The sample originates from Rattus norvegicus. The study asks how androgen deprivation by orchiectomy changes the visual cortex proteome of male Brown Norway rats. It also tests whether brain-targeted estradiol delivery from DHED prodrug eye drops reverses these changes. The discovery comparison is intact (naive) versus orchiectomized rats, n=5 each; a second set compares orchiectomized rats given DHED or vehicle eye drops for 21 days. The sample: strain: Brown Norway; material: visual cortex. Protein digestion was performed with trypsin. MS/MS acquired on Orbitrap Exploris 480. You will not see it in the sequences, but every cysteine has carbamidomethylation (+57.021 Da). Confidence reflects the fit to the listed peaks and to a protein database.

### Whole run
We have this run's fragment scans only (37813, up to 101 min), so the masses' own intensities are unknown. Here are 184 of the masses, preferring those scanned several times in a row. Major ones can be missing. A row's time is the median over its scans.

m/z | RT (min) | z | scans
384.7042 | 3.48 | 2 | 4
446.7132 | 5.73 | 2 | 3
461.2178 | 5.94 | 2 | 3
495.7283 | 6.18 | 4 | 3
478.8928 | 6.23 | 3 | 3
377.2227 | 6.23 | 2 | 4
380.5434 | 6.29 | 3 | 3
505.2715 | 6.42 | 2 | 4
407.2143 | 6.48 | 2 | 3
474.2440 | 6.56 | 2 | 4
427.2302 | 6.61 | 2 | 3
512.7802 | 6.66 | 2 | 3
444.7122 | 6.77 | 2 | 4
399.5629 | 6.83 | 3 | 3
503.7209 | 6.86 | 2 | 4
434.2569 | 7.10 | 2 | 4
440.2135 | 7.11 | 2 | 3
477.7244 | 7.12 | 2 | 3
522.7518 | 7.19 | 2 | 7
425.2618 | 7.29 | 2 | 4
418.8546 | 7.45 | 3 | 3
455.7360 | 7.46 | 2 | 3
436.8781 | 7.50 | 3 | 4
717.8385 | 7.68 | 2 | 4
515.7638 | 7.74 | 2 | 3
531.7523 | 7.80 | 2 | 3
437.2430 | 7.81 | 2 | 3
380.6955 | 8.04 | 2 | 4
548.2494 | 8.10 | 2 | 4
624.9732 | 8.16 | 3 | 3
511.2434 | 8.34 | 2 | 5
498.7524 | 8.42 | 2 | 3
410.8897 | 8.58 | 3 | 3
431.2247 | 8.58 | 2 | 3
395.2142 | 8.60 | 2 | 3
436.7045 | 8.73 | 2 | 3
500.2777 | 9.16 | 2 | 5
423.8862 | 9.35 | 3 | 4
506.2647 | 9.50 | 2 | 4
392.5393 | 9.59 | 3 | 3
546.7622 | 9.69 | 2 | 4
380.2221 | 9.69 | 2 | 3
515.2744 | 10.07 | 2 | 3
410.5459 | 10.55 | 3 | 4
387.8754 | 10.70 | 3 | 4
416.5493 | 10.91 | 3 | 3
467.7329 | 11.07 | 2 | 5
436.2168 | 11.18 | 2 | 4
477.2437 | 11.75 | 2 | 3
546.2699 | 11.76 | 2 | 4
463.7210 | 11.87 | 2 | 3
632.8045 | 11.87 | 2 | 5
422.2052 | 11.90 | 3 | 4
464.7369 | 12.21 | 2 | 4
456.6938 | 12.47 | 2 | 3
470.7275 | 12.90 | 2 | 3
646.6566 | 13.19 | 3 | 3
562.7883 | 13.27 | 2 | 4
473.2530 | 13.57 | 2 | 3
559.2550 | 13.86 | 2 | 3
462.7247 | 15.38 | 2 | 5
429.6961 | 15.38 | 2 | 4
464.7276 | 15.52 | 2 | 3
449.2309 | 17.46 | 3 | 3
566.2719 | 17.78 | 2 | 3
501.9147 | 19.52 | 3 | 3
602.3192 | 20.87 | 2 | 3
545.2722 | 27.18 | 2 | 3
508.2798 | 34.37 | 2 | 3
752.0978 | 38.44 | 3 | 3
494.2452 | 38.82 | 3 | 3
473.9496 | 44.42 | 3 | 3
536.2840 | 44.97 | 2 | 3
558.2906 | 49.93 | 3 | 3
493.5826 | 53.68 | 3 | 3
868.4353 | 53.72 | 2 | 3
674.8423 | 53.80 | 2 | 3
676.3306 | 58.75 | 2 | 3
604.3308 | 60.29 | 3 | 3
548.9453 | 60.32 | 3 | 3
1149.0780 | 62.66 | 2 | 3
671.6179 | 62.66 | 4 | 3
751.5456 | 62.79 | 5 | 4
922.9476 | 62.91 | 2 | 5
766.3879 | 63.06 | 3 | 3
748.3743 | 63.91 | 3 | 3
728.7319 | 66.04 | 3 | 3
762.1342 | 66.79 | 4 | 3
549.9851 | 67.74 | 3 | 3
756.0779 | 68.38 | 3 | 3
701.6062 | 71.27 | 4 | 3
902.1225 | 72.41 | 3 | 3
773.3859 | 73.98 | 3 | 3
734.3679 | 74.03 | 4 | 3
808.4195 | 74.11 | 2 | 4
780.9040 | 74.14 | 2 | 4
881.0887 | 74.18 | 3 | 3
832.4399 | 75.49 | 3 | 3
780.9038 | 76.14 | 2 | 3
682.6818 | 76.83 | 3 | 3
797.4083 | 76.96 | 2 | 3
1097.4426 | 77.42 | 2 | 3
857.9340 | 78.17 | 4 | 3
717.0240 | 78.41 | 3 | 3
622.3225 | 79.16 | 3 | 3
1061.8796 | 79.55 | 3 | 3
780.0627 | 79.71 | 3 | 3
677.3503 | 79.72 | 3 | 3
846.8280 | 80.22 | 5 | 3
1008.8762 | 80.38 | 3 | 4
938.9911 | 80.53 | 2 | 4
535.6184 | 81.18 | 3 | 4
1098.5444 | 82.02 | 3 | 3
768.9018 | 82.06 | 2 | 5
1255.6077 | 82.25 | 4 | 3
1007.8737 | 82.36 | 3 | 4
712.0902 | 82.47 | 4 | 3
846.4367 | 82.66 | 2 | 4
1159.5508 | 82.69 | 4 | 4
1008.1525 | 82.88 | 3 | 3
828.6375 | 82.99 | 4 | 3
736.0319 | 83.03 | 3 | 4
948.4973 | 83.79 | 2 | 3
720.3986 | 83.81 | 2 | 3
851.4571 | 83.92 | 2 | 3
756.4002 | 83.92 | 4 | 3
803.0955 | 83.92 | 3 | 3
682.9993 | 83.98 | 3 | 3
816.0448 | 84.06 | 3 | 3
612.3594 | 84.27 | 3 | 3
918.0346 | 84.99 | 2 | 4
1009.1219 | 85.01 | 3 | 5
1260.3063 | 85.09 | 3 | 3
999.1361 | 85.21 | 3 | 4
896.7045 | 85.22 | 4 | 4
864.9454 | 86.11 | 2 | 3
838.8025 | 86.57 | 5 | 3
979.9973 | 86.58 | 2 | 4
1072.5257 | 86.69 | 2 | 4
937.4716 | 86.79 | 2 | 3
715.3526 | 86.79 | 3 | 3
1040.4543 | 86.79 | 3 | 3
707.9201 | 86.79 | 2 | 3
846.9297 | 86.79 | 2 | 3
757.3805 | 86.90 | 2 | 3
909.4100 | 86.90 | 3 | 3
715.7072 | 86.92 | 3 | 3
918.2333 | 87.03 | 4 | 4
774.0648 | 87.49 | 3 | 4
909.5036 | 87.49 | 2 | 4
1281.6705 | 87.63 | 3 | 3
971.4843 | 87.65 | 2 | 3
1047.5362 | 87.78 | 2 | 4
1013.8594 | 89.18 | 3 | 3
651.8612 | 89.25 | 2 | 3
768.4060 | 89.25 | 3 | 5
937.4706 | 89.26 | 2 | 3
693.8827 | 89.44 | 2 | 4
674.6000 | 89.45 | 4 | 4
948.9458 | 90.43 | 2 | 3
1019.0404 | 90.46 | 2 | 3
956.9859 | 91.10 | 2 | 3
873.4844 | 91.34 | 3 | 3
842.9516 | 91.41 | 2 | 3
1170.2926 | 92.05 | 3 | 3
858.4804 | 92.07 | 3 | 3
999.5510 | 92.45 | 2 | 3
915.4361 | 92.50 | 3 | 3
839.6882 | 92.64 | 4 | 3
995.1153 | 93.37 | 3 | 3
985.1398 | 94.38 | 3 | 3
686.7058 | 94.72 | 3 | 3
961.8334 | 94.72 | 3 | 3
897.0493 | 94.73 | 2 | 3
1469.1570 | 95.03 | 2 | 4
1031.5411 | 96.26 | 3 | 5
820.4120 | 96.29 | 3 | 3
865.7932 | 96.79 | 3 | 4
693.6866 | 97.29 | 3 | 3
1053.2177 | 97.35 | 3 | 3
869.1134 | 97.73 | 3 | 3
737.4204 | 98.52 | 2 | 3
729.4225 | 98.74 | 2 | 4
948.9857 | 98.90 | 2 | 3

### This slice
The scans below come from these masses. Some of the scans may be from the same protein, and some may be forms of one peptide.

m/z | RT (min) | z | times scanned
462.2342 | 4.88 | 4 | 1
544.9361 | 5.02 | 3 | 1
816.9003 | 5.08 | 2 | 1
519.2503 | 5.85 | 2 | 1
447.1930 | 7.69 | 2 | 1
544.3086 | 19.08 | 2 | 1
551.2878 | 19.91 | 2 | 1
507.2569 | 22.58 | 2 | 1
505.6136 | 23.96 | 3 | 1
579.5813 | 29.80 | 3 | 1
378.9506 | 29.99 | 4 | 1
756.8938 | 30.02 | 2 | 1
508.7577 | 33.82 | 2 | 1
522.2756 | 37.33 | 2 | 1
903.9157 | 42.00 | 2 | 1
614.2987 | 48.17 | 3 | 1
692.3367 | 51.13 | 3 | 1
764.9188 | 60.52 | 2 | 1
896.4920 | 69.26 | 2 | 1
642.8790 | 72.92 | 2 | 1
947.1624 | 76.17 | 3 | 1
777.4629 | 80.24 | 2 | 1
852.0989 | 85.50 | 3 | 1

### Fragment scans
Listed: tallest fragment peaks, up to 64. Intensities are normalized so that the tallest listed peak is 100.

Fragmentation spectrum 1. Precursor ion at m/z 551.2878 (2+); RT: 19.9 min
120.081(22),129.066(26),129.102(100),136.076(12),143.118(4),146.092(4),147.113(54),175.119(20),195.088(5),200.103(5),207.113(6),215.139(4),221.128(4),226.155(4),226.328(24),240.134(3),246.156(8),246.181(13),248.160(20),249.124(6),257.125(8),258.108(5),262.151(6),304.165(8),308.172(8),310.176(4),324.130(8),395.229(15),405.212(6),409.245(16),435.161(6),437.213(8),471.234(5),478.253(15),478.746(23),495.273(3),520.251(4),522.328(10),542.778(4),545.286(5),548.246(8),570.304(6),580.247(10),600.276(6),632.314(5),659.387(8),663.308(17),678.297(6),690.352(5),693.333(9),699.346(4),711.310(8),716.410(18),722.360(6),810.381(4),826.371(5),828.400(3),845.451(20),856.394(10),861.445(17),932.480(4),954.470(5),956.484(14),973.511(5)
Proposed peptides:
- GAQEGHIYVK - firm
Peak assignments: y1-H2O at 129.102 | y1 at 147.113 | b2 at 129.066 | y8-NH3 2+ at 478.746 | y7 at 845.451 | y6 at 716.410 | y3 at 409.245 | y8-H2O 2+ at 478.253 | y8-NH3 at 956.484 | y2 at 246.181 | Y immonium at 136.076 | b8 at 856.394 | y4 at 522.328 | b6 at 580.247 | b7 at 693.333 | b3 at 257.125 | int(GHI) at 308.172 | int(EGHI) at 437.213 | y5 at 659.387 | int(EGH) at 324.130 | y8 at 973.511 | int(GHIY) at 471.234 | p-NH3 2+ at 542.778 | a8 at 828.400

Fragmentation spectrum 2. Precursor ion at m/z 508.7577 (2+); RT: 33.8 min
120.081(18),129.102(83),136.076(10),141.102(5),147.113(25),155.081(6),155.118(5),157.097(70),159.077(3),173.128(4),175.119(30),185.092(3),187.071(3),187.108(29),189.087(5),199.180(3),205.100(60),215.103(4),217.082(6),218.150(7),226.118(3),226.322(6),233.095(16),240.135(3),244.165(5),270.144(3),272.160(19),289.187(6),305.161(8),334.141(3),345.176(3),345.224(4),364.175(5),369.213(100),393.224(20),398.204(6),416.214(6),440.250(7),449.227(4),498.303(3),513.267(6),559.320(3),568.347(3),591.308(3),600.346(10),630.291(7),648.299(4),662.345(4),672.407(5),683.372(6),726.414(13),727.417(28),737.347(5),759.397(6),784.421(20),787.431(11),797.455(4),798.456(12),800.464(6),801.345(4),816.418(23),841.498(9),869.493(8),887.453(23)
Proposed peptides:
- TMTDKAPPGV - firm
Peak assignments: y4 at 369.213 | y2-H2O at 157.097 | a2 at 205.100 | y8 at 784.421 | y3 at 272.160 | b2 at 233.095 | y5 at 440.250 | b6-H2O at 630.291 | y7 at 683.372 | int(TDKA) at 416.214 | b7-H2O 2+ at 364.175 | b6 at 648.299 | y9-H2O 2+ at 449.227 | int(TDK) at 345.176 | b3 at 334.141 | y6 at 568.347
Further peaks fit a co-eluting peptide: RVELLDAAK (2+, m/z 507.80): y1 at 147.113 | y2 at 218.150 | y3 at 289.187 | b4 at 498.303 | b6 at 726.414 | b7 at 797.455

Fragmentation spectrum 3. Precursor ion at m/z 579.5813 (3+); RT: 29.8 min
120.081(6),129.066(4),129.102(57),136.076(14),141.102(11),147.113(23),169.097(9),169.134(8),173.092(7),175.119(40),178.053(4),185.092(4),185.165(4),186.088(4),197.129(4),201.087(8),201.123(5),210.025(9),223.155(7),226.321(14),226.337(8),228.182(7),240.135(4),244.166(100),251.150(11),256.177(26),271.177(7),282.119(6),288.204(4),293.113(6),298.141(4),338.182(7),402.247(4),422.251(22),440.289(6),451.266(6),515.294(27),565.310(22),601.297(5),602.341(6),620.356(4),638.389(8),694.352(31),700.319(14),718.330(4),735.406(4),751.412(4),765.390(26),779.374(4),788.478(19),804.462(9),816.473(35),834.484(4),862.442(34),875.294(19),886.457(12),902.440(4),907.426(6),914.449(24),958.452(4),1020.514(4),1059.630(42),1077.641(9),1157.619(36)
Proposed peptides:
- GSHCSSSGDPAEYNLR - firm
Peak assignments: y1 at 175.119 | y7 at 862.442 | y5 at 694.352 | y6 at 765.390 | y4 at 565.310 | b9 at 875.294 | Y immonium at 136.076 | y2-NH3 at 271.177 | b3 at 282.119 | y2 at 288.204 | int(PAE) at 298.141 | y3 at 402.247

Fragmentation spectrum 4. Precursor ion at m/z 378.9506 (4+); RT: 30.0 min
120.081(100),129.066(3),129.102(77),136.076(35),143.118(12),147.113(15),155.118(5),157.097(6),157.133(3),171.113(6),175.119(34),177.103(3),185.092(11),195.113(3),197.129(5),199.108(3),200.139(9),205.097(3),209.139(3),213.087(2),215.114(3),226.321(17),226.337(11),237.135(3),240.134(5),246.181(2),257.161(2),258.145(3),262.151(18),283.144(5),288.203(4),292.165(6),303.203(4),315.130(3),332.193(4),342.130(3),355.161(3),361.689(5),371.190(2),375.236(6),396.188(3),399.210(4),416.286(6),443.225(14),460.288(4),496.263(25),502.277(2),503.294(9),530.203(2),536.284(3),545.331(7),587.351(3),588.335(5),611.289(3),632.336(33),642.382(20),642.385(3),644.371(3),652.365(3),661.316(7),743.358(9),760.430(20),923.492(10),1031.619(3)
Proposed peptides:
- KQDAFYKEQLSR - firm
Peak assignments: b2-H2O 2+ at 120.081 | Y immonium at 136.076 | y1 at 175.119 | y5 at 632.336 | y6 at 760.430 | y2 at 262.151 | b4 at 443.225 | y7 at 923.492 | y4 at 503.294 | y3 at 375.236 | int(YK) at 292.165 | b2-NH3 at 240.134 | int(QDA) at 315.130 | int(KE) at 258.145 | b3-NH3 at 355.161 | b2 at 257.161 | int(EQL) at 371.190
Further peaks fit a co-eluting peptide: DPELGVK (2+, m/z 379.21): y1 at 147.113 | b2 at 213.087 | y2 at 246.181 | y3 at 303.203 | b3 at 342.130 | y4 at 416.286 | y5 at 545.331 | y6 at 642.382

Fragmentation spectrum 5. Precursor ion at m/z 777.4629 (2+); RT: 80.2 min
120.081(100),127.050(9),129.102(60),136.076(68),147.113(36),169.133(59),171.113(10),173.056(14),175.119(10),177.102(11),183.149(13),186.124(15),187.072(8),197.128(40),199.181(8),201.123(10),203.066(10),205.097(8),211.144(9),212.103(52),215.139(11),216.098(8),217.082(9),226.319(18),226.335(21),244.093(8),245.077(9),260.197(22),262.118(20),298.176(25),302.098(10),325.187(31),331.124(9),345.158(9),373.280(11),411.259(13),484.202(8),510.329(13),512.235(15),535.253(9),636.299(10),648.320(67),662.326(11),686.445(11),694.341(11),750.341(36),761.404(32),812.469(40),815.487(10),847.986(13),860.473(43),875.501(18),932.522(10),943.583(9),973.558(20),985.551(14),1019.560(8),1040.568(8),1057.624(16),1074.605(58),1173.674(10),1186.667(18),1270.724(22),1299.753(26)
Proposed peptides:
- LGIPVTIVLPESTSK - firm
Peak assignments: y6 at 648.320 | y1-H2O at 129.102 | y10 at 1074.605 | y8 at 860.473 | y1 at 147.113 | y7 at 761.404 | int(PVT) at 298.176 | y12 at 1270.724 | y9 at 973.558 | int(PVTIV) at 510.329 | int(IPVT) at 411.259 | y11 at 1173.674 | b2 at 171.113
Further peaks fit a co-eluting peptide: YGKDATNVGDEGGFAPNILENKEALELLK (4+, m/z 777.15): y2 at 260.197 | y3 at 373.280 | b5 at 535.253 | b6 at 636.299 | y6 at 686.445 | b7 at 750.341 | y7 at 815.487 | y8 at 943.583 | y9 at 1057.624 | y10 at 1186.667 | y11 at 1299.753

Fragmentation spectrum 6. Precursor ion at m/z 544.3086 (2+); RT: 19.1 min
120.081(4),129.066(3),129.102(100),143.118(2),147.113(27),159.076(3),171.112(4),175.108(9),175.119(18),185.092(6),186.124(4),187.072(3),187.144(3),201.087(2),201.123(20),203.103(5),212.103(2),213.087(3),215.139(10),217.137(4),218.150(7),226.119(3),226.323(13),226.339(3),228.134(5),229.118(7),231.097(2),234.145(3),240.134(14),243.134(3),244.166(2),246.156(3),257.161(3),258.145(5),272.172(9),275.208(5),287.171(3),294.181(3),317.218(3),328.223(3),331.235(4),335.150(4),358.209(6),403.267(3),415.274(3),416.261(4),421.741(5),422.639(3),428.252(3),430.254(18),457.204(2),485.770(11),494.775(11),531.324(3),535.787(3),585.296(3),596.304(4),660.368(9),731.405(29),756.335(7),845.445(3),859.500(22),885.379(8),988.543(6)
Proposed peptides:
- VEKAEVKER - firm
Peak assignments: y6 at 731.405 | y7 at 859.500 | a2 at 201.123 | y7 2+ at 430.254 | y1 at 175.119 | y8 2+ at 494.775 | y8-H2O 2+ at 485.770 | y5 at 660.368 | b2 at 229.118 | y8 at 988.543 | y7-NH3 2+ at 421.741 | b4 at 428.252 | y4-H2O 2+ at 257.161 | y4 at 531.324

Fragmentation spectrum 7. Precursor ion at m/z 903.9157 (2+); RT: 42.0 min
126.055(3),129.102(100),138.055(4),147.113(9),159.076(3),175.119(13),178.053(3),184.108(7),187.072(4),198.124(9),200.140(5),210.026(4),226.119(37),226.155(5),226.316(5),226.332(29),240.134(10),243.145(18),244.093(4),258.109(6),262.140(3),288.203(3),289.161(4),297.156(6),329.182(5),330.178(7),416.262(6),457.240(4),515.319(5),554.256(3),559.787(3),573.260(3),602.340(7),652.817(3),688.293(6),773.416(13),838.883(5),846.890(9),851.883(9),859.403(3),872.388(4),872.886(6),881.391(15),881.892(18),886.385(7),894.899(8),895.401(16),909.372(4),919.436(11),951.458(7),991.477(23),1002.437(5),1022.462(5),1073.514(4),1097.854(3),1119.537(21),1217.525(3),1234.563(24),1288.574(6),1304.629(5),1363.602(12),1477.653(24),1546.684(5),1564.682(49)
Proposed peptides:
- NKSNEDQSMGNWQIR - firm
Peak assignments: y13 at 1564.682 | b2-NH3 at 226.119 | y12 at 1477.653 | y10 at 1234.563 | y8 at 991.477 | y9 at 1119.537 | b2 at 243.145 | p-NH3 2+ at 895.401 | y1 at 175.119 | y11 at 1363.602 | y14 2+ at 846.890 | p-H2O 2+ at 894.899 | y4 at 602.340 | b3 at 330.178 | b6 at 688.293 | y3 at 416.262 | y13-H2O at 1546.684 | int(NE) at 244.093 | b5 at 573.260 | y2 at 288.203 | y10-NH3 at 1217.525

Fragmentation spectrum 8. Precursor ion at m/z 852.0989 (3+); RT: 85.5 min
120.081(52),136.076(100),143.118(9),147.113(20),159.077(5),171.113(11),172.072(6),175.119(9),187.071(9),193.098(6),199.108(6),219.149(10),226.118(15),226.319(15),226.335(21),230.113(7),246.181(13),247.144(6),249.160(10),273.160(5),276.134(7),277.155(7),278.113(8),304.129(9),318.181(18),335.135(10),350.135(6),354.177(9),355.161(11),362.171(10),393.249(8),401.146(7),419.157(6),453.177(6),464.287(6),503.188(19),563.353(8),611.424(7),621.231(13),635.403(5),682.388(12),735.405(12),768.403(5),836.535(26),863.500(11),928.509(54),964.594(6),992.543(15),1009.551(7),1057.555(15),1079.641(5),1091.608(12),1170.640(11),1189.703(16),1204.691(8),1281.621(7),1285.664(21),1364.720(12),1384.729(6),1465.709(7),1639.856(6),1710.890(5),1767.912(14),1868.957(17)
Proposed peptides:
- FTSSLLPTLEPSPNMEQPAELPR - tentative
Peak assignments: F immonium at 120.081 | y19-H2O 2+ at 1057.555 | y6 at 682.388 | y1 at 175.119 | y13 at 1465.709 | y11 at 1281.621
Further peaks fit a co-eluting peptide: EGYNGYTGAFQCLVEKGDVAFVK (3+, m/z 851.41): y1 at 147.113 | b2 at 187.071 | y2 at 246.181 | b3 at 350.135 | y3 at 393.249 | y4 at 464.287 | y5 at 563.353 | y7 at 735.405 | y8 at 863.500 | y9 at 992.543 | y10 at 1091.608 | y11 at 1204.691 | y12 at 1364.720 | y14 at 1639.856 | y15 at 1710.890 | y16 at 1767.912 | y17 at 1868.957

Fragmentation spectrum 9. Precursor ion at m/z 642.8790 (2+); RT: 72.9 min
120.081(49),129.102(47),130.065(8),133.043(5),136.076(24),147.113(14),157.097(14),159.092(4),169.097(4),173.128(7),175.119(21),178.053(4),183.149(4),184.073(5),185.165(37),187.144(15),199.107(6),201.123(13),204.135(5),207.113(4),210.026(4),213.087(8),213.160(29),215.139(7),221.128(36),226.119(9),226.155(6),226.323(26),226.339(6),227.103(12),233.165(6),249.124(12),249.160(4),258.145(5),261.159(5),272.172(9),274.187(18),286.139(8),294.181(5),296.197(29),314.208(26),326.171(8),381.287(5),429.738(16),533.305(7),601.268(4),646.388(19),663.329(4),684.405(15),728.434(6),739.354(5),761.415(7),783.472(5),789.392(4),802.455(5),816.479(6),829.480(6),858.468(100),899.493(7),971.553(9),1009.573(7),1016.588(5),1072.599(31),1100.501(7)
Proposed peptides:
- LVTLPDITSVAR - firm
Peak assignments: y8 at 858.468 | a2 at 185.165 | y10 at 1072.599 | b2 at 213.160 | b3-H2O at 296.197 | b3 at 314.208 | y1 at 175.119 | y6 at 646.388 | y8 2+ at 429.738 | y9 at 971.553 | int(LPD) at 326.171 | y7 at 761.415 | y5 at 533.305 | int(SVA) at 258.145

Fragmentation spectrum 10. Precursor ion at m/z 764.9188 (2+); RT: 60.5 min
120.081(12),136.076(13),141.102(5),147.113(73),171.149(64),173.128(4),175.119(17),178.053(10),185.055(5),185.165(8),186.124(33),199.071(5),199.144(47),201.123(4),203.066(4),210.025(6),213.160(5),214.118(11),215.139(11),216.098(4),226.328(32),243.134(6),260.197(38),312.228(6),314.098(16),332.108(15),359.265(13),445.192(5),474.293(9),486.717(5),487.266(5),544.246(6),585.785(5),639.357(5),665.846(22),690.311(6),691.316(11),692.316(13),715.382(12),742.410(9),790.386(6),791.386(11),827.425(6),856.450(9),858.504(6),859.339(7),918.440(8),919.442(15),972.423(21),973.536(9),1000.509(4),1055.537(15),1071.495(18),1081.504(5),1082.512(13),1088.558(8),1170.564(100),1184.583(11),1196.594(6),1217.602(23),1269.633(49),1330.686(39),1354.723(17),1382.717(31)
Proposed peptides:
- VVIEDDRIDDVLK - good
Peak assignments: b10 at 1170.564 | y1 at 147.113 | a2 at 171.149 | b11 at 1269.633 | b2 at 199.144 | y11 at 1330.686 | y2 at 260.197 | b12 at 1382.717 | y10 at 1217.602 | y11 2+ at 665.846 | a12 at 1354.723 | b9 at 1055.537 | y3 at 359.265 | y12 2+ at 715.382 | int(IE-CO) at 215.139 | y4 at 474.293 | y8 at 973.536 | y9 at 1088.558 | int(VI-CO) at 185.165 | y7 at 858.504 | b3 at 312.228 | b7 at 827.425 | int(IE) at 243.134 | b10 2+ at 585.785 | int(VI) at 213.160 | y8 2+ at 487.266

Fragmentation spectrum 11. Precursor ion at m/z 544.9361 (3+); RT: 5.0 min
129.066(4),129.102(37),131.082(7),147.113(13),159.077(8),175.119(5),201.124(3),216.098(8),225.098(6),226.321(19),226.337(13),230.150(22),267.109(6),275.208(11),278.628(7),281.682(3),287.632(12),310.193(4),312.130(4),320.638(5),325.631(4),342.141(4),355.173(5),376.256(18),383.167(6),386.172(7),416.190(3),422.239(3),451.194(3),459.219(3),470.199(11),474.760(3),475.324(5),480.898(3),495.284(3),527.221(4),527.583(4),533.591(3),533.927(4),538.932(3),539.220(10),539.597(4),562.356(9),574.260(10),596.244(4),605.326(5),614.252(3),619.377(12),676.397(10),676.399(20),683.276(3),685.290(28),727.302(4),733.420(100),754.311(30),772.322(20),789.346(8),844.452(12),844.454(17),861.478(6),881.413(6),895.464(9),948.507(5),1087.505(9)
Proposed peptides:
- ASSHSSQSQGGGSVTKK - firm
Peak assignments: y8 at 733.420 | y1-H2O at 129.102 | b8-H2O at 754.311 | b7 at 685.290 | int(TK) at 230.150 | y7 at 676.399 | b8 at 772.322 | y3 at 376.256 | y1 at 147.113 | y9-NH3 at 844.452 | y6 at 619.377 | b5 at 470.199 | y2 at 275.208 | b6-H2O at 539.220 | y5 at 562.356 | int(SQ) at 216.098 | b2 at 159.077 | a2 at 131.082 | int(SH) at 225.098 | b4 at 383.167 | y9 at 861.478 | y10 at 948.507 | y4 at 475.324 | a4 at 355.173 | int(SSH) at 312.130 | y6 2+ at 310.193 | b12-H2O 2+ at 527.221 | y9-H2O 2+ at 422.239 | y10 2+ at 474.760 | y5 2+ at 281.682 | p-H2O 3+ at 538.932 | int(VT) at 201.124

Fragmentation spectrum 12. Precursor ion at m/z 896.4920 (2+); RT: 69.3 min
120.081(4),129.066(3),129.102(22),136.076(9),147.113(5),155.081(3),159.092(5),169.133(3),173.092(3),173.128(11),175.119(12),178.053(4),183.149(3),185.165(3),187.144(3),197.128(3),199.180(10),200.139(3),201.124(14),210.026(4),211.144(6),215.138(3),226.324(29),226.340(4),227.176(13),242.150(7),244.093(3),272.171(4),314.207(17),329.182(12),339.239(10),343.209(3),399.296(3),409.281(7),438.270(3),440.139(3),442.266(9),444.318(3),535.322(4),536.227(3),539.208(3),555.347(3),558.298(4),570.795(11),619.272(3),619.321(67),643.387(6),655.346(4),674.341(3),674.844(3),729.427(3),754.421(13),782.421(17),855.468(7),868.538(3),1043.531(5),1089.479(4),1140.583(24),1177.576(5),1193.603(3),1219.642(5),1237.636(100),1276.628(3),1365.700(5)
Proposed peptides:
- LLSLQPPGMTPVSQAPR - firm
Peak assignments: y12 at 1237.636 | y12 2+ at 619.321 | y11 at 1140.583 | b3 at 314.207 | int(LS) at 201.124 | y7 at 754.421 | b2 at 227.176 | int(SLQ) at 329.182 | y1 at 175.119 | int(LS-CO) at 173.128 | y11 2+ at 570.795 | a2 at 199.180 | int(LSLQ) at 442.266 | int(LQ) at 242.150 | y8 at 855.468 | b4-H2O at 409.281 | y10 at 1043.531 | y13 at 1365.700 | y2 at 272.171 | y5 at 558.298 | int(PV-CO) at 169.133 | int(PV) at 197.128 | y13-NH3 2+ at 674.844 | y13-H2O 2+ at 674.341 | b5 at 555.347 | int(PG) at 155.081 | y3 at 343.209

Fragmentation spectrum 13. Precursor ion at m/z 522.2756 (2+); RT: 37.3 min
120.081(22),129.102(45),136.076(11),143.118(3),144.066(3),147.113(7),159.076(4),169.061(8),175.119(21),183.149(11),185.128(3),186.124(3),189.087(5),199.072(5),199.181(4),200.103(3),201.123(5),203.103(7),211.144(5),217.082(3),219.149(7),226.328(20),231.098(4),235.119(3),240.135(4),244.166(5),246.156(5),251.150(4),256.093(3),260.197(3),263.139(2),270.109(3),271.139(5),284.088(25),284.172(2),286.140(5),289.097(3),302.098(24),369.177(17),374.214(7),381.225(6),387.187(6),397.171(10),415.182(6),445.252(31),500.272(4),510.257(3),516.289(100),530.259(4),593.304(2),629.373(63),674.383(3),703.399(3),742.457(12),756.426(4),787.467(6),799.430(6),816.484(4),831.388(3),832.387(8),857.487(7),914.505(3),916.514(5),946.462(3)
Proposed peptides:
- EGDLLAAQAR - firm
Peak assignments: y5 at 516.289 | y6 at 629.373 | y4 at 445.252 | b3-H2O at 284.088 | b3 at 302.098 | y1 at 175.119 | y7 at 742.457 | b4-H2O at 397.171 | b2-H2O at 169.061 | y8 at 857.487 | y3 at 374.214 | a4 at 387.187 | b4 at 415.182 | y2 at 246.156 | int(AAQ) at 271.139 | int(GDL) at 286.140 | a2 at 159.076 | b5-H2O at 510.257 | y9 at 914.505 | int(LA) at 185.128 | int(AQ) at 200.103

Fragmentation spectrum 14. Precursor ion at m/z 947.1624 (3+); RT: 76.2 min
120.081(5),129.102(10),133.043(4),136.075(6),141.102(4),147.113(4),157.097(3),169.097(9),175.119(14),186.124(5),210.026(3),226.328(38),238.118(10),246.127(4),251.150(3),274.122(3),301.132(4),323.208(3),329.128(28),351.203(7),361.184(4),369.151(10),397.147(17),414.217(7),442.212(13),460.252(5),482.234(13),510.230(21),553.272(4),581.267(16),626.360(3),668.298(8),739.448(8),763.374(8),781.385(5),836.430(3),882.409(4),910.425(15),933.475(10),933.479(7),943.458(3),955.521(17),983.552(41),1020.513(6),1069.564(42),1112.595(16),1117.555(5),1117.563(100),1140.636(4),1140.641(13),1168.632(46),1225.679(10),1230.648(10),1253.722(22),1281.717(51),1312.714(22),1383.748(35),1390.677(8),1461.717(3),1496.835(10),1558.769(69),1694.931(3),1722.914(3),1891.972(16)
Proposed peptides:
- LSRPATITDNVIPACLPSPNYVVADR - firm
Peak assignments: y10 at 1117.563 | y14 at 1558.769 | b12 at 1281.717 | b11 at 1168.632 | b10 at 1069.564 | int(PAC) at 329.128 | a12 at 1253.722 | b9 at 955.521 | y1 at 175.119 | int(IPAC) at 442.212 | y11 at 1230.648 | int(PA) at 169.097 | y12 at 1390.677 | b7 at 739.448 | y8 at 933.479 | Y immonium at 136.075 | y9 at 1020.513 | y4 at 460.252 | int(PA-CO) at 141.102 | C(cam) immonium at 133.043 | a11 at 1140.636 | y3 at 361.184 | int(CL-CO) at 246.127 | b16 at 1722.914 | y13 at 1461.717 | b6 at 626.360 | int(CL) at 274.122 | a16 at 1694.931 | y7 at 836.430
Further peaks fit a co-eluting peptide: GSDHLASLEPGELAELVR (2+, m/z 946.99): b4 at 397.147 | b5 at 510.230 | b6 at 581.267 | b7 at 668.298 | b8 at 781.385 | b9 at 910.425 | y9 at 983.552 | y10 at 1112.595 | y11 at 1225.679 | y12 at 1312.714 | y13 at 1383.748 | y14 at 1496.835

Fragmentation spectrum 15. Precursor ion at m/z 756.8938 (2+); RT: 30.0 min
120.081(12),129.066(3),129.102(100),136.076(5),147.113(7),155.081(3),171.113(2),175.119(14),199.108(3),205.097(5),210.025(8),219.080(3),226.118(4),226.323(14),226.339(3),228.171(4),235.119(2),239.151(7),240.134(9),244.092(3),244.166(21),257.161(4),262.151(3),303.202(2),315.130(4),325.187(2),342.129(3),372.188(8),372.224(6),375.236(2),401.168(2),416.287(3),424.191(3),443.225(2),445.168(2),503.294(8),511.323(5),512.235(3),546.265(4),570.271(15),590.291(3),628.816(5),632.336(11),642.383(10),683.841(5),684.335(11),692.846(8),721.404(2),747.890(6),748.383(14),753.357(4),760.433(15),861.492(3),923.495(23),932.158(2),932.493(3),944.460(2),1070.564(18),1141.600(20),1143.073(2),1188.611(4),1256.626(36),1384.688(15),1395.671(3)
The same neutral mass as scan 4, at another charge and at about the same time. Shared peaks include that scan's b4, y1, y2, y3, y4, y5, y6 and y7.
Proposed peptides:
- KQDAFYKEQLSR - firm
Peak assignments: y10 at 1256.626 | y7 at 923.495 | y9 at 1141.600 | y8 at 1070.564 | y6 at 760.433 | y11 at 1384.688 | p-NH3 2+ at 748.383 | y1 at 175.119 | F immonium at 120.081 | y11-NH3 2+ at 684.335 | y5 at 632.336 | b2-NH3 at 240.134 | y4 at 503.294 | y11 2+ at 692.846 | b3 at 372.188 | b2-H2O at 239.151 | p-H2O 2+ at 747.890 | Y immonium at 136.076 | y11-H2O 2+ at 683.841 | y10 2+ at 628.816 | b2 at 257.161 | int(QDA) at 315.130 | b6 at 753.357 | int(QD) at 244.092 | b5 at 590.291 | y2 at 262.151 | b4 at 443.225 | y3 at 375.236

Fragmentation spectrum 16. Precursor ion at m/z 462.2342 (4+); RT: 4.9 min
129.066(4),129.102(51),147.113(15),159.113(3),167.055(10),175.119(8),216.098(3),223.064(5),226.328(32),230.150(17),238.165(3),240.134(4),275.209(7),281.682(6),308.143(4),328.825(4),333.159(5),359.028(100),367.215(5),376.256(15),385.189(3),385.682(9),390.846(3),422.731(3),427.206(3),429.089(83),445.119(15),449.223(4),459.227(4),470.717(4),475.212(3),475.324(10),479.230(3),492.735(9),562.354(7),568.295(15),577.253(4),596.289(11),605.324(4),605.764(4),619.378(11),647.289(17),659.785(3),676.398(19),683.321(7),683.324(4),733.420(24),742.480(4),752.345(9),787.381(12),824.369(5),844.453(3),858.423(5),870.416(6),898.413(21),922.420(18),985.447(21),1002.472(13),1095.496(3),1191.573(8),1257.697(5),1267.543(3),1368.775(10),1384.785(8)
Relative to scan 11, the neutral mass is about 213.12 Da heavier. The peaks in common include scan 11's y2, y3, y4, y5, y5 2+, y6, y7 and y8. Shifted by that mass: that scan's b4 to 596.289 (b6 here), b5 to 683.321 (b7 here), b7 to 898.413 (b9 here), b8 to 985.447 (b10 here).
Proposed peptides:
- GRASSHSSQSQGGGSVTKK - firm
Peak assignments: y1-H2O at 129.102 | y8 at 733.420 | b10 at 985.447 | b9 at 898.413 | y7 at 676.398 | y1 at 147.113 | y3 at 376.256 | a6 at 568.295 | b6 at 596.289 | y6 at 619.378 | y4 at 475.324 | b8 2+ at 385.682 | b8-H2O at 752.345 | y2 at 275.209 | y5 at 562.354 | b7 at 683.321 | y5 2+ at 281.682 | a9 at 870.416 | b7-H2O 2+ at 333.159 | y8 2+ at 367.215 | b13-NH3 2+ at 605.764 | b12-NH3 2+ at 577.253 | b5 at 459.227 | y9-NH3 2+ at 422.731 | y9-NH3 at 844.453 | b12 3+ at 390.846 | y4 2+ at 238.165 | y4 3+ at 159.113 | b14-NH3 at 1267.543 | b11-H2O at 1095.496

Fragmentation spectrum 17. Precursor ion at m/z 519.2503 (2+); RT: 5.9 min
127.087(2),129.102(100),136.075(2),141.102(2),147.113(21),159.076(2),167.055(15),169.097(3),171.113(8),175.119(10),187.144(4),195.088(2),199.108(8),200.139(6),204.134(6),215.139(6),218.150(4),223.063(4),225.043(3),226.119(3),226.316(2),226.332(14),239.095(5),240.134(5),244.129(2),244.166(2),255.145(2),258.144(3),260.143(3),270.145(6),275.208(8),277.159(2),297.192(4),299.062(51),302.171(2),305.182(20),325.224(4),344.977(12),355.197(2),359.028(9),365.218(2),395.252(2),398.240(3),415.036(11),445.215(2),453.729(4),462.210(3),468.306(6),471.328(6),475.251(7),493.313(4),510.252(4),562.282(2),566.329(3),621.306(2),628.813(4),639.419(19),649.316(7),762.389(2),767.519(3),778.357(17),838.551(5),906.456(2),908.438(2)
Proposed peptides:
- MKESSPSGSK - good
Peak assignments: y1-H2O at 129.102 | y1 at 147.113 | y8 at 778.357 | y7 at 649.316 | y5 at 475.251 | y9 2+ at 453.729 | b2 at 260.143 | y9 at 906.456 | y9-NH3 2+ at 445.215 | y6 at 562.282

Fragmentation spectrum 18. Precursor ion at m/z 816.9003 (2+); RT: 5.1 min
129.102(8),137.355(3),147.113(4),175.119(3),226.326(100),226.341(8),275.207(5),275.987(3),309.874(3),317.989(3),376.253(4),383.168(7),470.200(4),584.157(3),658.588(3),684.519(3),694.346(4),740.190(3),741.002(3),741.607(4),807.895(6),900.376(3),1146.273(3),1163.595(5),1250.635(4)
Same neutral mass as scan 11, in a different charge state and at about the same time. The peaks in common include scan 11's b4, b5, y1, y2 and y3.
Proposed peptides:
- ASSHSSQSQGGGSVTKK - good
Peak assignments: y1-H2O at 129.102 | b4 at 383.168 | p-H2O 2+ at 807.895 | y2 at 275.207 | y12 at 1163.595 | y13 at 1250.635 | b5 at 470.200 | y3 at 376.253 | y14 2+ at 694.346 | y1 at 147.113 | b9 at 900.376

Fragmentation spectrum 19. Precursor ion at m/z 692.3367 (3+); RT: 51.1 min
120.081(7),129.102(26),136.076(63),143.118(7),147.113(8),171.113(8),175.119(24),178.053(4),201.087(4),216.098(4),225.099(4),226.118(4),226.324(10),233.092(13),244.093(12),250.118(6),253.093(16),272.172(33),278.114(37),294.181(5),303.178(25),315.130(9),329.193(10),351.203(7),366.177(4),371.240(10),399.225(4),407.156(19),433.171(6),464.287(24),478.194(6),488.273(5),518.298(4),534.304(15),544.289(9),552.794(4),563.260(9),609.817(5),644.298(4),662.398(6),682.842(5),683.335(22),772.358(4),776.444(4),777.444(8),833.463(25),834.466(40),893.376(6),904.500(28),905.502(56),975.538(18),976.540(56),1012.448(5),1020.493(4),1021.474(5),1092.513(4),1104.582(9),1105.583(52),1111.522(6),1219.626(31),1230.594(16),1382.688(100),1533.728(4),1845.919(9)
Proposed peptides:
- VAEELALEQAKMESENQR - good
Peak assignments: y2 at 303.178 | y1 at 175.119 | b2 at 171.113 | a2 at 143.118 | y7 at 893.376 | y8 at 1021.474 | y9 at 1092.513 | y13 at 1533.728

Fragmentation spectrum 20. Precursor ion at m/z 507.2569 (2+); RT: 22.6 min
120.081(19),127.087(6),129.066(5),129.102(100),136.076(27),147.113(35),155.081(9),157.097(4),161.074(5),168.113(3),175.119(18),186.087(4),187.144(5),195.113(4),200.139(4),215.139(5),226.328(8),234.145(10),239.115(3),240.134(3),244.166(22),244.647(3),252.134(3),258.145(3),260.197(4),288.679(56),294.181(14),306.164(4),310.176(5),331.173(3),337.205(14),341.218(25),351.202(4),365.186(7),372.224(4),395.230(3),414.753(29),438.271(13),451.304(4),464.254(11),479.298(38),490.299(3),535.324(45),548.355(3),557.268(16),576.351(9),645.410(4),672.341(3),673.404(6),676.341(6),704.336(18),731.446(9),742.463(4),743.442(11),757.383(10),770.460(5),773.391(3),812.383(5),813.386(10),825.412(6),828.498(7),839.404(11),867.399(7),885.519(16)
Proposed peptides:
- SSRPEFYK - firm
Peak assignments: y1-H2O at 129.102 | y1 at 147.113 | Y immonium at 136.076 | F immonium at 120.081 | b6 at 704.336 | b5 at 557.268 | a7 at 839.404 | b7 at 867.399 | a6 at 676.341 | y2 at 310.176 | b3 at 331.173

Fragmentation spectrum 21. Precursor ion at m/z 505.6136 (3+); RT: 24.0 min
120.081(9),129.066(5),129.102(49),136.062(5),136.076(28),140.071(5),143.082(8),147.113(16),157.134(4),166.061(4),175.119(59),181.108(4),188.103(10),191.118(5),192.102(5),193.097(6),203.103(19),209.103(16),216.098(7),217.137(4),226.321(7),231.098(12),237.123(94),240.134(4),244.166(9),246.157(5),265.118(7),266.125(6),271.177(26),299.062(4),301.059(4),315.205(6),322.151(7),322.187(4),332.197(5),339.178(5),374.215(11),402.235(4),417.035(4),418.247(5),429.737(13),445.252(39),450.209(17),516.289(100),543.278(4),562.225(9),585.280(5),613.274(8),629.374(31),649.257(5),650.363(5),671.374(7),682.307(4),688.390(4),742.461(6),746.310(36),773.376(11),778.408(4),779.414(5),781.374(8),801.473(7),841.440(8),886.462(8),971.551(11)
Compared with scan 13, the neutral mass is about 471.28 Da heavier. Shared peaks include scan 13's y1, y2, y3, y4, y5, y6 and y7. Moved by the same mass: that scan's b3 to 773.376 (b7 here), b4 to 886.462 (b8 here).
Proposed peptides:
- NTKKEGDLLAAQAR - firm
Peak assignments: y5 at 516.289 | y1 at 175.119 | y4 at 445.252 | y6 at 629.374 | y3 at 374.215 | b7 at 773.376 | a2 at 188.103 | b8 at 886.462 | b2 at 216.098 | y7 at 742.461 | y2 at 246.157

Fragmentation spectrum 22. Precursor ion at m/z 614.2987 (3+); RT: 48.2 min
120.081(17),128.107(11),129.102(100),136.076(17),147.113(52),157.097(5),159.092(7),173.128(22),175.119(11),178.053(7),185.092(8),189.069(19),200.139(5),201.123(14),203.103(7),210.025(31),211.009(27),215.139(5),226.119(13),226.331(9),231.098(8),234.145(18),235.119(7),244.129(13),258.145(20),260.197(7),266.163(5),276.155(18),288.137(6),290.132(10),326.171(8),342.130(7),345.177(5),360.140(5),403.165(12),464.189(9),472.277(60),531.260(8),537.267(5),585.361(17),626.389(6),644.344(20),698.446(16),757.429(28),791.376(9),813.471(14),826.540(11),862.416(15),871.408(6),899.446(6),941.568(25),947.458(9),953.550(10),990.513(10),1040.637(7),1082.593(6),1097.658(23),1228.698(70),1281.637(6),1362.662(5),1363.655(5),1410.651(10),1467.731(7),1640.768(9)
Proposed peptides:
- VTTEEYQKAAEEVESK - firm
Peak assignments: y1-H2O at 129.102 | y1 at 147.113 | a2 at 173.128 | y2 at 234.145 | Y immonium at 136.076 | y8 at 862.416 | b2 at 201.123 | y9 at 990.513 | y14 at 1640.768 | y7 at 791.376 | int(TEE-H2O) at 342.130 | y15 2+ at 871.408 | y11 at 1281.637 | int(TEE) at 360.140 | y3-H2O at 345.177
Further peaks fit a co-eluting peptide: MGVDKIIPVEK (2+, m/z 614.85): b2 at 189.069 | y2 at 276.155 | b3 at 288.137 | b4 at 403.165 | y4 at 472.277 | b5 at 531.260 | y5 at 585.361 | b6 at 644.344 | y6 at 698.446 | b7 at 757.429 | y7 at 826.540 | y8 at 941.568 | b9 at 953.550 | y9 at 1040.637 | b10 at 1082.593 | y10 at 1097.658

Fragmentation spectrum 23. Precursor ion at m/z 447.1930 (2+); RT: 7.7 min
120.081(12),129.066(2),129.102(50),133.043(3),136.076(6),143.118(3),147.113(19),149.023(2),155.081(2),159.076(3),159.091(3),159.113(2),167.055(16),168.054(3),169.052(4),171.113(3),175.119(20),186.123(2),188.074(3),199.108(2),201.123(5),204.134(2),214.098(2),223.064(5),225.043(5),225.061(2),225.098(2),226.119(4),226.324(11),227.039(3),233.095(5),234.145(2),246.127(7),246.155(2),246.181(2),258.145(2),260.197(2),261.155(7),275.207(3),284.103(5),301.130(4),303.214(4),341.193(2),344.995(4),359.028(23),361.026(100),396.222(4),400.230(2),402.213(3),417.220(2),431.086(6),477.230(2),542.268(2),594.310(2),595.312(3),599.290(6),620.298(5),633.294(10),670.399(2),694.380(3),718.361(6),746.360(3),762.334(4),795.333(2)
Proposed peptides:
- MESENQR - good
Peak assignments: y1 at 175.119 | y5 at 633.294 | a2 at 233.095 | y6 at 762.334 | y3 at 417.220

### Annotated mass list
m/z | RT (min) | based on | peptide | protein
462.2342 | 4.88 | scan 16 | GRASSHSSQSQGGGSVTKK | Lmna
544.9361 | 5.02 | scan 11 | ASSHSSQSQGGGSVTKK | Lmna
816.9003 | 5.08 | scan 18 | ASSHSSQSQGGGSVTKK | Lmna
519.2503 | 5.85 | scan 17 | MKESSPSGSK | Chchd3
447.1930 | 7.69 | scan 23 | MESENQR | Chchd3
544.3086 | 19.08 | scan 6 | VEKAEVKER | Chd4
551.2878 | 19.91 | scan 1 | GAQEGHIYVK | Opalin
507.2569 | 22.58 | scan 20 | SSRPEFYK | Plg
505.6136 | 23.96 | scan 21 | NTKKEGDLLAAQAR | Lmna
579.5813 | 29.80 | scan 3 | GSHCSSSGDPAEYNLR | Lmna
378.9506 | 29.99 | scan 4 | KQDAFYKEQLSR | Chchd3
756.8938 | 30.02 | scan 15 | KQDAFYKEQLSR | Chchd3
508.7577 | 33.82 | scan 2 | TMTDKAPPGV | Camk2n1
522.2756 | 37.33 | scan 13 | EGDLLAAQAR | Lmna
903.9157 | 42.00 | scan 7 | NKSNEDQSMGNWQIR | a variant or close relative of Lmna
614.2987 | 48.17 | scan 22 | VTTEEYQKAAEEVESK | Chchd3
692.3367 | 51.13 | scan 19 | VAEELALEQAKMESENQR | Chchd3
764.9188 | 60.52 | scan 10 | VVIEDDRIDDVLK | Camk2n1 (or a close relative)
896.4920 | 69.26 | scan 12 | LLSLQPPGMTPVSQAPR | Coro7
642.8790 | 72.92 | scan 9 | LVTLPDITSVAR | Sdsl
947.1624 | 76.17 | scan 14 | LSRPATITDNVIPACLPSPNYVVADR | Plg
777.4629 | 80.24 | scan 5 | LGIPVTIVLPESTSK | Sdsl
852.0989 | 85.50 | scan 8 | FTSSLLPTLEPSPNMEQPAELPR (uncertain) | Coro7, if the peptide is right

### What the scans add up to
- Scans 2 and 10: 2 peptides of Calcium/calmodulin-dependent protein kinase II inhibitor 1 (Camk2n1, Q9JI15). These scans cover residues 56-78 of its 78 residues. 1 of the peptides could also come from a close relative.
- Scans 3, 7, 11, 13, 16, 18 and 21: 6 peptides of Prelamin-A/C (Lmna, P48679) or of its close relatives.
- Scans 4, 15, 17, 19, 22 and 23: 5 peptides of Coiled-coil-helix-coiled-coil-helix domain containing 3 (Chchd3, A0A8I6AD55). These scans cover residues 36-45, 66-83, 141-152 and 163-178 of its 232 residues.
- Scans 5 and 9: 2 peptides of Serine dehydratase-like (Sdsl, A0A6N3IN21). These scans cover residues 86-100 and 216-227 of its 329 residues.
- Scans 14 and 20: 2 peptides of Plasminogen (Plg, Q01177). These scans cover residues 629-636 and 673-698 of its 812 residues.